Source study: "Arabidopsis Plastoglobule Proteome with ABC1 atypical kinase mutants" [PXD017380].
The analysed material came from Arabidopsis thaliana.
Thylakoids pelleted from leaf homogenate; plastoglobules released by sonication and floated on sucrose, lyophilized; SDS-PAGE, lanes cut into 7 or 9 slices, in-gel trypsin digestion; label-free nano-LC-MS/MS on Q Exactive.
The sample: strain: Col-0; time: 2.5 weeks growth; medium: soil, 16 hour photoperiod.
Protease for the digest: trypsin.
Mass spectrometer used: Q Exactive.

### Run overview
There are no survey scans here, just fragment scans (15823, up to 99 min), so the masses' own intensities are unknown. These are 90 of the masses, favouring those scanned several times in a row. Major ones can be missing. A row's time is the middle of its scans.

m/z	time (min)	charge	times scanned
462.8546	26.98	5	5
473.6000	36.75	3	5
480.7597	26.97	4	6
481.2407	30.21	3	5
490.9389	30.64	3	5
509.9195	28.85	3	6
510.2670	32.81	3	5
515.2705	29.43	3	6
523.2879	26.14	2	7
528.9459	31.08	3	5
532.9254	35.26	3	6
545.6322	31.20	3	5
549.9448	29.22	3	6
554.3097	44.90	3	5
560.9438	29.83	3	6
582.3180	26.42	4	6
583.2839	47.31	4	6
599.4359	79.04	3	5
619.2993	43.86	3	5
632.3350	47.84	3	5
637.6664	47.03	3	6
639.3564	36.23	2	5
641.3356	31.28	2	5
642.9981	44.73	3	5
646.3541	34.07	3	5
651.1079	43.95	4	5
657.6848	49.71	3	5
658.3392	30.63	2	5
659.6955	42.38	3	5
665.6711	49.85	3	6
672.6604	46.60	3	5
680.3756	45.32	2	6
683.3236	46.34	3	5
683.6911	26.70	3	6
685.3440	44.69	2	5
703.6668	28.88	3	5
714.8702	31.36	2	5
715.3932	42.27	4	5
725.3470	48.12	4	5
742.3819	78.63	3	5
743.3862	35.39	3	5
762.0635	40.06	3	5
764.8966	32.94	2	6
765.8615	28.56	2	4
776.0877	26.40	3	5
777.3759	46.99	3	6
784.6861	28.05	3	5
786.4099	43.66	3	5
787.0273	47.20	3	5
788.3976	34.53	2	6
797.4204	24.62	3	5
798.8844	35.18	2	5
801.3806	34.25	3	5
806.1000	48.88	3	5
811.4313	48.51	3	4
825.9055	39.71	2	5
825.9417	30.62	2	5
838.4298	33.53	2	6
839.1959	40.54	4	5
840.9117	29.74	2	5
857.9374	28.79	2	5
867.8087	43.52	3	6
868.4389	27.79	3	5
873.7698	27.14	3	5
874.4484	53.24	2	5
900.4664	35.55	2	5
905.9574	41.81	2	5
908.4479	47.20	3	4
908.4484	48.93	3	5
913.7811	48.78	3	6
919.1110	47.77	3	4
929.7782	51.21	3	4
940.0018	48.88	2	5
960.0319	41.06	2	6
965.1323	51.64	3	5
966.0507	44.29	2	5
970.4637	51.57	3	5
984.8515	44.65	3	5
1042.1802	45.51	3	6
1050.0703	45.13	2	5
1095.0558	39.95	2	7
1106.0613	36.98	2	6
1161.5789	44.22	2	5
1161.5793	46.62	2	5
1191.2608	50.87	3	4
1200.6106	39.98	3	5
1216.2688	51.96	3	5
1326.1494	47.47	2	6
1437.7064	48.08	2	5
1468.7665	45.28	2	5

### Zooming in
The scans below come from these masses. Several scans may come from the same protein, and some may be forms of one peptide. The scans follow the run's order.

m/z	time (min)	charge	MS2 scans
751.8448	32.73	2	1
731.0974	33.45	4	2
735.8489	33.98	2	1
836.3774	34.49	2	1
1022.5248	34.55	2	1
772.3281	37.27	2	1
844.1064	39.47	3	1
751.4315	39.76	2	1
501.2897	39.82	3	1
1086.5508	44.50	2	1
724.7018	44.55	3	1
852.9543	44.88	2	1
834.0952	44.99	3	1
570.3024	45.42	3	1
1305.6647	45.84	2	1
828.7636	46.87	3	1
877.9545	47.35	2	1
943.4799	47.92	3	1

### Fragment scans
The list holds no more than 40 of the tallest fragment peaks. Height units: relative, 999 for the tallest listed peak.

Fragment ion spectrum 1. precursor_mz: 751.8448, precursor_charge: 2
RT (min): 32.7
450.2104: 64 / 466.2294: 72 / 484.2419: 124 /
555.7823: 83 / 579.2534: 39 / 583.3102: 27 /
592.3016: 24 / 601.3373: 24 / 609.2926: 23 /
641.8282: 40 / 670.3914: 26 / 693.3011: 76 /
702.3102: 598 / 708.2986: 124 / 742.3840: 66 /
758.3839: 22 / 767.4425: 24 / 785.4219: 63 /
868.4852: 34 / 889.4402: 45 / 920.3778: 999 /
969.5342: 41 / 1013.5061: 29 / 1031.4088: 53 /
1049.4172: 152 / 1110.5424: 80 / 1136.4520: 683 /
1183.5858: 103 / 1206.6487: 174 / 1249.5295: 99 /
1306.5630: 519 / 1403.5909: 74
Assignment: VPGLSEPDEEGW[Dioxidation]R
Match confidence: 85%
Competing matches: other (15%)
Protein: PsbP domain-containing protein 4, chloroplastic (PPD4, O49292)
Fragment assignments: y3 (450.2104), int. PGLSE (484.2419), y4 (579.2534), b6 (583.3102), y12-H2O 2+ (693.3011), y12 2+ (702.3102), y5 (708.2986), y7 (920.3778), y8-H2O (1031.4088), y8 (1049.4172), y9 (1136.4520), y10 (1249.5295), y11 (1306.5630)

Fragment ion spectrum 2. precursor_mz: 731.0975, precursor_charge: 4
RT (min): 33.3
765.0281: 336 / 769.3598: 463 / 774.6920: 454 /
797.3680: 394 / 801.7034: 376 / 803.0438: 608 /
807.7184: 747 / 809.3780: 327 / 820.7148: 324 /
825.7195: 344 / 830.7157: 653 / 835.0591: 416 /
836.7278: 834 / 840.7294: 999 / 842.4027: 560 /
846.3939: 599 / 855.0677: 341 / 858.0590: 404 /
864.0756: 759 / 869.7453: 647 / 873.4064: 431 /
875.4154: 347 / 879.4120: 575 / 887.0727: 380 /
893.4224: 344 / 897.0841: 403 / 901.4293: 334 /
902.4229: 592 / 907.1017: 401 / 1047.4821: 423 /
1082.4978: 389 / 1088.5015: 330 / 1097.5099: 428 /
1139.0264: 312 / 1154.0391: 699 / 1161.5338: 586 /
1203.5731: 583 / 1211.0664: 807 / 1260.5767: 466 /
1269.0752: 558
Assignment: none found

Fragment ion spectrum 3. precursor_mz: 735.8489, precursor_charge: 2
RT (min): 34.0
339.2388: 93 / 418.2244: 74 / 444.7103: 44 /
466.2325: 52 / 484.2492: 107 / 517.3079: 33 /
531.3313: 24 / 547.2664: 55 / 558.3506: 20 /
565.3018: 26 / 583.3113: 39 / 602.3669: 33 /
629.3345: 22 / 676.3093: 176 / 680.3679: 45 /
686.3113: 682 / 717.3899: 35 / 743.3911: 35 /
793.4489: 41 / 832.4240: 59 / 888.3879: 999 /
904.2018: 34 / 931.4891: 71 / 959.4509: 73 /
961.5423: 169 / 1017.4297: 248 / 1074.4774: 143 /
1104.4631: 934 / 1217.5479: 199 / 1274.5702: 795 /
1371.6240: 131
Compared with scan 1, the neutral mass is about 31.99 Da lighter. Shared peaks include scan 1's b6. Shifted by that mass: scan 1's y3 to 418.2244, y4 to 547.2664, y5 to 676.3093, y7 to 888.3879, y8 to 1017.4297.
Assignment: VPGLSEPDEEGWR
Match confidence: 99%
Protein: PsbP domain-containing protein 4, chloroplastic (PPD4, O49292)
Fragment assignments: y3 (418.2244), y4 (547.2664), b6-H2O (565.3018), b6 (583.3113), y5 (676.3093), b7 (680.3679), y12 2+ (686.3113), y7 (888.3879), y8 (1017.4297), y9 (1104.4631), y10 (1217.5479), y11 (1274.5702), y12 (1371.6240)

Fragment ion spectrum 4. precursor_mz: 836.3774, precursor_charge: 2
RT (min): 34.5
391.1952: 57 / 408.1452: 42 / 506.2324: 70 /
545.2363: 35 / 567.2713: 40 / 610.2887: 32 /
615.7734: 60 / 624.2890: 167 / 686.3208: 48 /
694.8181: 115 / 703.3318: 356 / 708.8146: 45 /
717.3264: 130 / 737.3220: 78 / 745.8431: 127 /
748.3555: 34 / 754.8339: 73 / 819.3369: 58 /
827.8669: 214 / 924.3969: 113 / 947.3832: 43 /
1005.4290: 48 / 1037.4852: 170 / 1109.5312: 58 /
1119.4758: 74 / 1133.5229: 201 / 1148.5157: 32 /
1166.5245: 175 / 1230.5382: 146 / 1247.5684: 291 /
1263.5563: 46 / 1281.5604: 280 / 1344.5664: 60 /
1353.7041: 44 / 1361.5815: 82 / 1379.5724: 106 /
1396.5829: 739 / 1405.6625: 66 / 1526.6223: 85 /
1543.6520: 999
Assignment: KFDDEIRNDNWGY
Match confidence: 99%
Protein: ATP synthase subunit d, mitochondrial (At3g52300, Q9FT52)
Fragment assignments: b3 (391.1952), b4 (506.2324), b9 2+ (567.2713), b10-NH3 2+ (615.7734), b10 2+ (624.2890), b11-NH3 2+ (708.8146), b11 2+ (717.3264), b12-NH3 2+ (737.3220), b12 2+ (745.8431), b6 (748.3555), p-NH3 2+ (827.8669), y7 (924.3969), y8 (1037.4852), b9 (1133.5229), y9-H2O (1148.5157), y9 (1166.5245), b10-NH3 (1230.5382), b10 (1247.5684), y10-H2O (1263.5563), y10 (1281.5604), y11-NH3 (1379.5724), y11 (1396.5829), y12-NH3 (1526.6223), y12 (1543.6520)

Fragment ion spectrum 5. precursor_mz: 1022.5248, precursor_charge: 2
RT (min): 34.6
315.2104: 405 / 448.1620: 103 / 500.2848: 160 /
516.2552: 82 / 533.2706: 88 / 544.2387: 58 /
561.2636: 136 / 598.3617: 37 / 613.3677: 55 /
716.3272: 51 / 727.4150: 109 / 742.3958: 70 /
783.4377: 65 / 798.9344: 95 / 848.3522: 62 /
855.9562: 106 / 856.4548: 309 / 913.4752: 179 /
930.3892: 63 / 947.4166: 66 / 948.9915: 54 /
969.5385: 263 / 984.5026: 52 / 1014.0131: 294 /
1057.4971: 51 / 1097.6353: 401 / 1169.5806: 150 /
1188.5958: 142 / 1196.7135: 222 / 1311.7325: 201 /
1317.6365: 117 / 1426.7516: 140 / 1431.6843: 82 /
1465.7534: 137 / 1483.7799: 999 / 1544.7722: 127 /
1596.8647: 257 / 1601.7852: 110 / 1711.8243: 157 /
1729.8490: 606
Assignment: FADNLGDDVKIENIGQPAK
Match confidence: 99%
Protein: PsbP domain-containing protein 4, chloroplastic (PPD4, O49292)
Fragment assignments: y5 (500.2848), a5 (533.2706), b5-NH3 (544.2387), b5 (561.2636), y6 (613.3677), y7 (727.4150), y14 2+ (742.3958), y15 2+ (798.9344), b8 (848.3522), y16 2+ (855.9562), y8 (856.4548), y17 2+ (913.4752), b9-NH3 (930.3892), b9 (947.4166), y18 2+ (948.9915), y9 (969.5385), p-NH3 2+ (1014.0131), b10-H2O (1057.4971), y10 (1097.6353), b11 (1188.5958), y11 (1196.7135), y12 (1311.7325), b12 (1317.6365), y13 (1426.7516), b13 (1431.6843), y14-H2O (1465.7534), y14 (1483.7799), b14 (1544.7722), y15 (1596.8647), b15 (1601.7852), b16-H2O (1711.8243), b16 (1729.8490)

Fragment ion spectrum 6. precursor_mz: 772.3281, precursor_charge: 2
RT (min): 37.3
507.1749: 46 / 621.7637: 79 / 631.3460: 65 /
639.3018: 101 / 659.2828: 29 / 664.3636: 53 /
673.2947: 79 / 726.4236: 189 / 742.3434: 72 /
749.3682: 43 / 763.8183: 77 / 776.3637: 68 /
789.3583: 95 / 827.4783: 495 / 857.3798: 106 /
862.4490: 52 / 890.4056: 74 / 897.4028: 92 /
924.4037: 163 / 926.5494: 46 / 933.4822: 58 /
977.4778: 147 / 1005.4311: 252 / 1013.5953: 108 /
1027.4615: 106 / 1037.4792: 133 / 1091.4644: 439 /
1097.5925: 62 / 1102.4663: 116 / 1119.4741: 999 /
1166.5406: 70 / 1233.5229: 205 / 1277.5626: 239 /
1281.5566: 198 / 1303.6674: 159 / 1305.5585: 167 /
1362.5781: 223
Relative to scan 4, this peptide measures about 128.10 Da lighter. Recurring here: scan 4's y7, y8, y9 and y10. Moved by the same mass: scan 4's b9 to 1005.4311 (b8 here), b10 to 1119.4741 (b9 here).
Assignment: FDDEIRNDNWGY
Match confidence: 99%
Protein: ATP synthase subunit d, mitochondrial (At3g52300, Q9FT52)
Fragment assignments: b4 (507.1749), p-NH3 2+ (763.8183), b6 (776.3637), b7 (890.4056), y7 (924.4037), b8 (1005.4311), y8 (1037.4792), b9 (1119.4741), y9 (1166.5406), a10 (1277.5626), y10 (1281.5566), b10 (1305.5585), b11 (1362.5781)

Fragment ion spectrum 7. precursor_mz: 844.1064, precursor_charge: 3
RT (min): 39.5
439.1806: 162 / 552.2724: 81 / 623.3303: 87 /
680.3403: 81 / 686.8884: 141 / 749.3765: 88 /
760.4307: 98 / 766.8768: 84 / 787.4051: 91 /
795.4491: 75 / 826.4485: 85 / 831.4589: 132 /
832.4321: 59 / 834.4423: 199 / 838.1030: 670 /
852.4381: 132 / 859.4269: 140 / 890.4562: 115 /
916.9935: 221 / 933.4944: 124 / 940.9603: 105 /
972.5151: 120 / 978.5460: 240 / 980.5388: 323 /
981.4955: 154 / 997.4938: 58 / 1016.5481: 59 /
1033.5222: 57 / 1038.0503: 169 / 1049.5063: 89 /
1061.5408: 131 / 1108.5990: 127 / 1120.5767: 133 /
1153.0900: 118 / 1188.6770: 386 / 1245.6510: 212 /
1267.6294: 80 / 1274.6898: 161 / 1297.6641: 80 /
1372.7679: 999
Assignment: QPTELELQQAFHQGQYIASITK
Match confidence: 90%
Protein: NAD(P)H dehydrogenase (quinone) FQR1 (FQR1, Q9LSQ5)
Fragment assignments: b4-NH3 (439.1806), b5-NH3 (552.2724), y11 2+ (623.3303), b13-H2O 2+ (766.8768), y14-H2O 2+ (787.4051), y7 (795.4491), p-H2O 3+ (838.1030), b15-H2O 2+ (859.4269), y16 2+ (916.9935), b16-H2O 2+ (940.9603), y17-H2O 2+ (972.5151), y9 (980.5388), y17 2+ (981.4955), b17-H2O 2+ (997.4938), y18 2+ (1038.0503), b9-H2O (1049.5063), y10 (1108.5990), b10-H2O (1120.5767), y20 2+ (1153.0900), y11 (1245.6510), b11-H2O (1267.6294)

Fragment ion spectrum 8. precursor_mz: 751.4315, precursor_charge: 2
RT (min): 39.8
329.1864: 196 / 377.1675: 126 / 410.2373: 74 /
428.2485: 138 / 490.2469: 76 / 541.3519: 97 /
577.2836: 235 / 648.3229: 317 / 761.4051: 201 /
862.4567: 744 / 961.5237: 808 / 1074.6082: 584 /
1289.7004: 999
Assignment: VISQLVTLASIDDK
Match confidence: 99%
Protein: ATP-dependent Clp protease proteolytic subunit 6, chloroplastic (CLPP6, Q9SAA2)
Fragment assignments: y3 (377.1675), b4-H2O (410.2373), b4 (428.2485), y4 (490.2469), y5 (577.2836), y6 (648.3229), y7 (761.4051), y8 (862.4567), y9 (961.5237), y10 (1074.6082), y12 (1289.7004)

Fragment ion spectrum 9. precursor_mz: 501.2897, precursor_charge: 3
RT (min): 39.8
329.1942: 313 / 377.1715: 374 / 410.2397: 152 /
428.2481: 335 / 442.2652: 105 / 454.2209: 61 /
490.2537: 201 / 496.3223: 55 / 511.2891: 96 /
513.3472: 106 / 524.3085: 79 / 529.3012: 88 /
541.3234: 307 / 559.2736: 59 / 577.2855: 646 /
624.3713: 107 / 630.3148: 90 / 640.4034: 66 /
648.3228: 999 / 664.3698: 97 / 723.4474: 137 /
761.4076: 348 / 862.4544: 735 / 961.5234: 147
Same neutral mass as scan 8, at another charge and at about the same time. Recurring here: scan 8's b4, y3, y4, y5, y6, y7, y8 and y9.
Assignment: VISQLVTLASIDDK
Match confidence: 99%
Protein: ATP-dependent Clp protease proteolytic subunit 6, chloroplastic (CLPP6, Q9SAA2)
Fragment assignments: y3 (377.1715), b4-H2O (410.2397), b4 (428.2481), int. ISQL (442.2652), y4 (490.2537), b5-NH3 (524.3085), y5-H2O (559.2736), y5 (577.2855), y6-H2O (630.3148), b6 (640.4034), y6 (648.3228), b7-H2O (723.4474), y7 (761.4076), y8 (862.4544), y9 (961.5234)

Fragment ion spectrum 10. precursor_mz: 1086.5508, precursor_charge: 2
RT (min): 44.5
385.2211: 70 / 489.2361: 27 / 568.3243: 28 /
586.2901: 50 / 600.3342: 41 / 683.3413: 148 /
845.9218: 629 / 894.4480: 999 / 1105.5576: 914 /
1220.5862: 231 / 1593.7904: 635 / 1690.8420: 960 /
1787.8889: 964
Assignment: TPVSPPPYIDPYALLEDER
Match confidence: 90%
Protein: Tubulin alpha-6 chain (AN1_LOCUS4120, A0A654EH35)
Fragment assignments: int. PYID (489.2361), int. PPYID (586.2901), int. PPPYID (683.3413), y14 2+ (845.9218), y15 2+ (894.4480), y9 (1105.5576), y10 (1220.5862), y13 (1593.7904), y14 (1690.8420), y15 (1787.8889)

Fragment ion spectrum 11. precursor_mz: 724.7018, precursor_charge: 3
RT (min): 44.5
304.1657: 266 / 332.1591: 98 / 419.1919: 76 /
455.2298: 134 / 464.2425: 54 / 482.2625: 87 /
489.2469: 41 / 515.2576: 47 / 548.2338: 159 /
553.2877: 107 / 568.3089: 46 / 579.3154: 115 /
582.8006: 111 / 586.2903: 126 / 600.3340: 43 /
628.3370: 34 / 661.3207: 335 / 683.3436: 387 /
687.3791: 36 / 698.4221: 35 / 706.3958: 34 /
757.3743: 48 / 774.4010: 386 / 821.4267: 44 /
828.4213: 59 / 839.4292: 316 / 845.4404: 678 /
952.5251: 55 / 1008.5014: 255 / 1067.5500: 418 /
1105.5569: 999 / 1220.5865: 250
Assignment: TPVSPPPYIDPYALLEDER
Match confidence: 99%
Protein: Tubulin alpha-6 chain (AN1_LOCUS4120, A0A654EH35)
Fragment assignments: y2 (304.1657), y3 (419.1919), int. PPPY (455.2298), b5-H2O (464.2425), b5 (482.2625), y4 (548.2338), y9 2+ (553.2877), b6 (579.3154), int. PPYID (586.2903), y5 (661.3207), int. PPPYID (683.3436), int. PYALLE (687.3791), y6-NH3 (757.3743), y6 (774.4010), b8-H2O (821.4267), y7-NH3 (828.4213), b8 (839.4292), y7 (845.4404), b9 (952.5251), y8 (1008.5014), b10 (1067.5500), y9 (1105.5569), y10 (1220.5865)

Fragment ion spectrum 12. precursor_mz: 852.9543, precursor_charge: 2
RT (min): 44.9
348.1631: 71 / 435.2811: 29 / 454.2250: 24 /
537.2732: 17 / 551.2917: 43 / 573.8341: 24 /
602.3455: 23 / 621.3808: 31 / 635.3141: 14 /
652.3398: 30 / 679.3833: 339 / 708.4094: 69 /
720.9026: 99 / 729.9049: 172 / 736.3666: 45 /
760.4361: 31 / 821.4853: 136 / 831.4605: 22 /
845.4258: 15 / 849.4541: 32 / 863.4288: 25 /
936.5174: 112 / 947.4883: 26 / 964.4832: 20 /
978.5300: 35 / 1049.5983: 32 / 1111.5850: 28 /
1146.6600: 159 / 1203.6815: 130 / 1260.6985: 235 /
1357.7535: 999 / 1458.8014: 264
Assignment: VM[Oxidation]TPGGPLDLSSVLFR
Match confidence: 99%
Protein: ATP-dependent Clp protease proteolytic subunit 6, chloroplastic (CLPP6, Q9SAA2)
Fragment assignments: b3 (348.1631), y3 (435.2811), int. PGGPLD (537.2732), y10 2+ (573.8341), y11 2+ (602.3455), y5 (621.3808), y13 2+ (679.3833), y6 (708.4094), y14-H2O 2+ (720.9026), y14 2+ (729.9049), y7 (821.4853), y8 (936.5174), y9 (1049.5983), y10 (1146.6600), y11 (1203.6815), y12 (1260.6985), y13 (1357.7535), y14 (1458.8014)

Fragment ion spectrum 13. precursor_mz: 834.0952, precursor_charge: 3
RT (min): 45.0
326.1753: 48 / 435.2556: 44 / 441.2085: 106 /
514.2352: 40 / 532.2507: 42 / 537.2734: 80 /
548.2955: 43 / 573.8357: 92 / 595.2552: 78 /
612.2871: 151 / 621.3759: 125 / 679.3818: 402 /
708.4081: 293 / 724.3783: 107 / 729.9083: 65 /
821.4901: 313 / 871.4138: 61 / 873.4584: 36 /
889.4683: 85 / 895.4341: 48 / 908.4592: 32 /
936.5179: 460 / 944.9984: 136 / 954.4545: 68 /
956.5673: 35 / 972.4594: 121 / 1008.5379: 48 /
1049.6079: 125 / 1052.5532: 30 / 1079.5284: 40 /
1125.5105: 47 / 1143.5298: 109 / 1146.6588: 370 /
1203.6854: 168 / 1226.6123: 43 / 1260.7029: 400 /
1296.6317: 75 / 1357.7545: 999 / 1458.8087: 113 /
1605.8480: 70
Relative to scan 12, this peptide measures about 795.37 Da heavier. The peaks in common include scan 12's y10, y10 2+, y11, y12, y13, y13 2+, y14 and y14 2+. Shifted by that mass: that scan's b3 to 1143.5298 (b11 here).
Assignment: GNPPVM[Oxidation]PSVM[Oxidation]TPGGPLDLSSVLFR
Match confidence: 99%
Protein: ATP-dependent Clp protease proteolytic subunit 6, chloroplastic (CLPP6, Q9SAA2)
Fragment assignments: int. PLD (326.1753), int. PSVM[Oxidation]T (532.2507), int. PGGPLD (537.2734), y10 2+ (573.8357), b6-NH3 (595.2552), b6 (612.2871), y5 (621.3759), y13 2+ (679.3818), y6 (708.4081), y14 2+ (729.9083), y7 (821.4901), b9 (895.4341), y8 (936.5179), y18 2+ (944.9984), y9 (1049.6079), b11-CH4SO (1079.5284), b11-H2O (1125.5105), b11 (1143.5298), y10 (1146.6588), y11 (1203.6854), y12 (1260.7029), y13 (1357.7545), y14 (1458.8087), y15 (1605.8480)

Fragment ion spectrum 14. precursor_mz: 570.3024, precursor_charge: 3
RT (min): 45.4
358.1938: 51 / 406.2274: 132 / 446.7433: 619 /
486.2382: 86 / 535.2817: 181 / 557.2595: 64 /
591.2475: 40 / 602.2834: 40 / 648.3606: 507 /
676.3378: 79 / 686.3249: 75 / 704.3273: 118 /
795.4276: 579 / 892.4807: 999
Assignment: AFADELGIPFLETSAK
Match confidence: 90%
Protein: Ras-related protein RABD2b (RABD2B, Q9FPJ4) (or a close relative)
Fragment assignments: y4 (406.2274), y8 2+ (446.7433), y6 (648.3606), b7-H2O (686.3249), b7 (704.3273), y7 (795.4276), y8 (892.4807)

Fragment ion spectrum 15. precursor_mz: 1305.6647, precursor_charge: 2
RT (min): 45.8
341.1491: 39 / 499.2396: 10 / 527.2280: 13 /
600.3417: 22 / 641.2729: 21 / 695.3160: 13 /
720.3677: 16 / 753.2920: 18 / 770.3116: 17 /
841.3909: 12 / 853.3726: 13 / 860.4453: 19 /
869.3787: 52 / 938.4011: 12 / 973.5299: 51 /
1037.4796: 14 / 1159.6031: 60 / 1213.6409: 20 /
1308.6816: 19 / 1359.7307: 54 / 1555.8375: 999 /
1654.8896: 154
Assignment: SVPQDWNEVPVSIADLGGTEIDLR
Match confidence: 90%
Protein: PsbP domain-containing protein 4, chloroplastic (PPD4, O49292)
Fragment assignments: int. PQDW (527.2280), int. PQDWN (641.2729), b6-H2O (695.3160), int. PQDWNE (770.3116), y8 (860.4453), b8-H2O (938.4011), y9 (973.5299), b9-H2O (1037.4796), y11 (1159.6031), y13 (1359.7307), y15 (1555.8375), y16 (1654.8896)

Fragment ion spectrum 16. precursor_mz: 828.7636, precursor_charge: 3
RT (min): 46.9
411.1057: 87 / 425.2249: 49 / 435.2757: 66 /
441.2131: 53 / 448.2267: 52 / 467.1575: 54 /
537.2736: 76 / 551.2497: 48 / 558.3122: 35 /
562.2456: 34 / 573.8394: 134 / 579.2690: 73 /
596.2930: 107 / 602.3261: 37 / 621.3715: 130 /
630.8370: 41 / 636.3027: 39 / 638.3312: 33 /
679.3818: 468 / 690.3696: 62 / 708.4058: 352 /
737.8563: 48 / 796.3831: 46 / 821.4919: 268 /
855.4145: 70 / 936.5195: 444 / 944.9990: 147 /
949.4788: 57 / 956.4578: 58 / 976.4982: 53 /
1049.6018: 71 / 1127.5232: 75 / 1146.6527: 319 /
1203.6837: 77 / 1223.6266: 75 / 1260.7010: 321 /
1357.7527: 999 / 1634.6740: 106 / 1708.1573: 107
Against scan 13, the neutral mass is about 15.99 Da lighter. Shared peaks include scan 13's y9, y10, y10 2+, y11, y12, y13, y13 2+ and y18 2+. Moved by the same mass: scan 13's b6 to 596.2930, b11 to 1127.5232.
Assignment: GNPPVMPSVM[Oxidation]TPGGPLDLSSVLFR
Match confidence: 90%
Protein: ATP-dependent Clp protease proteolytic subunit 6, chloroplastic (CLPP6, Q9SAA2)
Fragment assignments: int. PPVM (425.2249), y3 (435.2757), b5-NH3 (448.2267), y10 2+ (573.8394), b6-NH3 (579.2690), b6 (596.2930), y5 (621.3715), y13 2+ (679.3818), y6 (708.4058), y7 (821.4919), y8 (936.5195), y18 2+ (944.9990), y9 (1049.6018), b11 (1127.5232), y10 (1146.6527), y11 (1203.6837), y12 (1260.7010), y13 (1357.7527)

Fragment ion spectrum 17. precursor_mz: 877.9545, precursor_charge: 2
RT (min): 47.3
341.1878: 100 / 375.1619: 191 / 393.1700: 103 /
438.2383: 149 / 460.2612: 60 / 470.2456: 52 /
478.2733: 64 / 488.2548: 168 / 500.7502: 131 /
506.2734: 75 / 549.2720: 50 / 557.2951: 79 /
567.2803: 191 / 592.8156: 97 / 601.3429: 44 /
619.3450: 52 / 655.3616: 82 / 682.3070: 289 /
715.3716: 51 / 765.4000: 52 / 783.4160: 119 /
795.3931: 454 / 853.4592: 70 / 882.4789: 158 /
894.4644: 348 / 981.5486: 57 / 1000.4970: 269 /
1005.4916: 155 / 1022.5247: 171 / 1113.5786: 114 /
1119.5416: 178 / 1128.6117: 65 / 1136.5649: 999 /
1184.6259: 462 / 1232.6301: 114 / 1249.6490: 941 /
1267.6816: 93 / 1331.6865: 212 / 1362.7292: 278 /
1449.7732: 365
Assignment: SAFSLLNQVLDEYQK
Match confidence: 99%
Protein: VAMP-like protein YKT61 (YKT61, Q9ZRD6)
Fragment assignments: b4-H2O (375.1619), y3 (438.2383), b5-H2O (488.2548), b5 (506.2734), y4-H2O (549.2720), y4 (567.2803), b6-H2O (601.3429), b6 (619.3450), y5 (682.3070), b7-H2O (715.3716), y6 (795.3931), y7 (894.4644), y8-NH3 (1005.4916), y8 (1022.5247), y9-NH3 (1119.5416), y9 (1136.5649), y10-NH3 (1232.6301), y10 (1249.6490), y11 (1362.7292), y12 (1449.7732)

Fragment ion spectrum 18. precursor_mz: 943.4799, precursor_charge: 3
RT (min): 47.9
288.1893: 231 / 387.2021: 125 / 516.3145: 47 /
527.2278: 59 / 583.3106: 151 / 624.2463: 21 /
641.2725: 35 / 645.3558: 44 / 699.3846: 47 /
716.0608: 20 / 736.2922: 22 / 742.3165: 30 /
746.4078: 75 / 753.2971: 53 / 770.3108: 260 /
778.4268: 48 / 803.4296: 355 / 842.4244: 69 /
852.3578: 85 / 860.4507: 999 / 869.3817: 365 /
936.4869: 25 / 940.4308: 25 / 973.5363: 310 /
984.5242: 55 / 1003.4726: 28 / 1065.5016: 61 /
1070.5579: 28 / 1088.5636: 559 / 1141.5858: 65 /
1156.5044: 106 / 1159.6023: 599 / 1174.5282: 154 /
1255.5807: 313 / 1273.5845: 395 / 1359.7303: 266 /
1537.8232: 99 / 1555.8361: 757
Relative to scan 15, the neutral mass is about 218.10 Da heavier. The peaks in common include that scan's y8, y9, y11, y13 and y15.
Assignment: AFSVPQDWNEVPVSIADLGGTEIDLR
Match confidence: 90%
Protein: PsbP domain-containing protein 4, chloroplastic (PPD4, O49292)
Fragment assignments: b4-H2O (387.2021), y4 (516.3145), int. PQDW (527.2278), int. PVSIAD (583.3106), int. PQDWN (641.2725), y5 (645.3558), y6 (746.4078), int. PQDWNE (770.3108), y15 2+ (778.4268), y7 (803.4296), y8 (860.4507), y9 (973.5363), y10-H2O (1070.5579), y10 (1088.5636), y11-H2O (1141.5858), b10-H2O (1156.5044), y11 (1159.6023), b10 (1174.5282), b11-H2O (1255.5807), b11 (1273.5845), y13 (1359.7303), y15-H2O (1537.8232), y15 (1555.8361)

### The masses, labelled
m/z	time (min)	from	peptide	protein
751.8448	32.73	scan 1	VPGLSEPDEEGW[Dioxidation]R	PPD4
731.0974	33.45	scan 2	unknown	-
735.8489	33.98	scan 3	VPGLSEPDEEGWR	PPD4
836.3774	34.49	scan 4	KFDDEIRNDNWGY	At3g52300
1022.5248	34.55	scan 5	FADNLGDDVKIENIGQPAK	PPD4
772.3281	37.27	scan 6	FDDEIRNDNWGY	At3g52300
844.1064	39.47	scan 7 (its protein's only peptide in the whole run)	QPTELELQQAFHQGQYIASITK	FQR1 (rests on one peptide)
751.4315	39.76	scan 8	VISQLVTLASIDDK	CLPP6
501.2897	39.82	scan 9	VISQLVTLASIDDK	CLPP6
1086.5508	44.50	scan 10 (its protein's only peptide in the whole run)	TPVSPPPYIDPYALLEDER	Tubulin alpha-6 chain (A0A654EH35) (rests on one peptide)
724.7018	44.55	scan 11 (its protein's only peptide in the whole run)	TPVSPPPYIDPYALLEDER	Tubulin alpha-6 chain (A0A654EH35) (rests on one peptide)
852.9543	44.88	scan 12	VM[Oxidation]TPGGPLDLSSVLFR	CLPP6
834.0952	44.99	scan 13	GNPPVM[Oxidation]PSVM[Oxidation]TPGGPLDLSSVLFR	CLPP6
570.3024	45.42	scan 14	AFADELGIPFLETSAK	RABD2B (or a close relative)
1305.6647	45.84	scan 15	SVPQDWNEVPVSIADLGGTEIDLR	PPD4
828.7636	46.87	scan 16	GNPPVMPSVM[Oxidation]TPGGPLDLSSVLFR	CLPP6
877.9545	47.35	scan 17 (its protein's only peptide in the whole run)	SAFSLLNQVLDEYQK	YKT61 (rests on one peptide)
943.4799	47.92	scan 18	AFSVPQDWNEVPVSIADLGGTEIDLR	PPD4

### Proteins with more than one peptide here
- Scans 1, 3, 5, 15 and 18: 4 peptides of PsbP domain-containing protein 4, chloroplastic (PPD4, O49292). These scans cover residues 82-94, 117-142 and 161-179 of its 260 residues.
- Scans 4 and 6: 2 peptides of ATP synthase subunit d, mitochondrial (At3g52300, Q9FT52). These scans cover residues 156-168 of its 168 residues.
- Scans 8, 9, 12, 13 and 16: 3 peptides of ATP-dependent Clp protease proteolytic subunit 6, chloroplastic (CLPP6, Q9SAA2). These scans cover residues 80-103 and 121-134 of its 271 residues.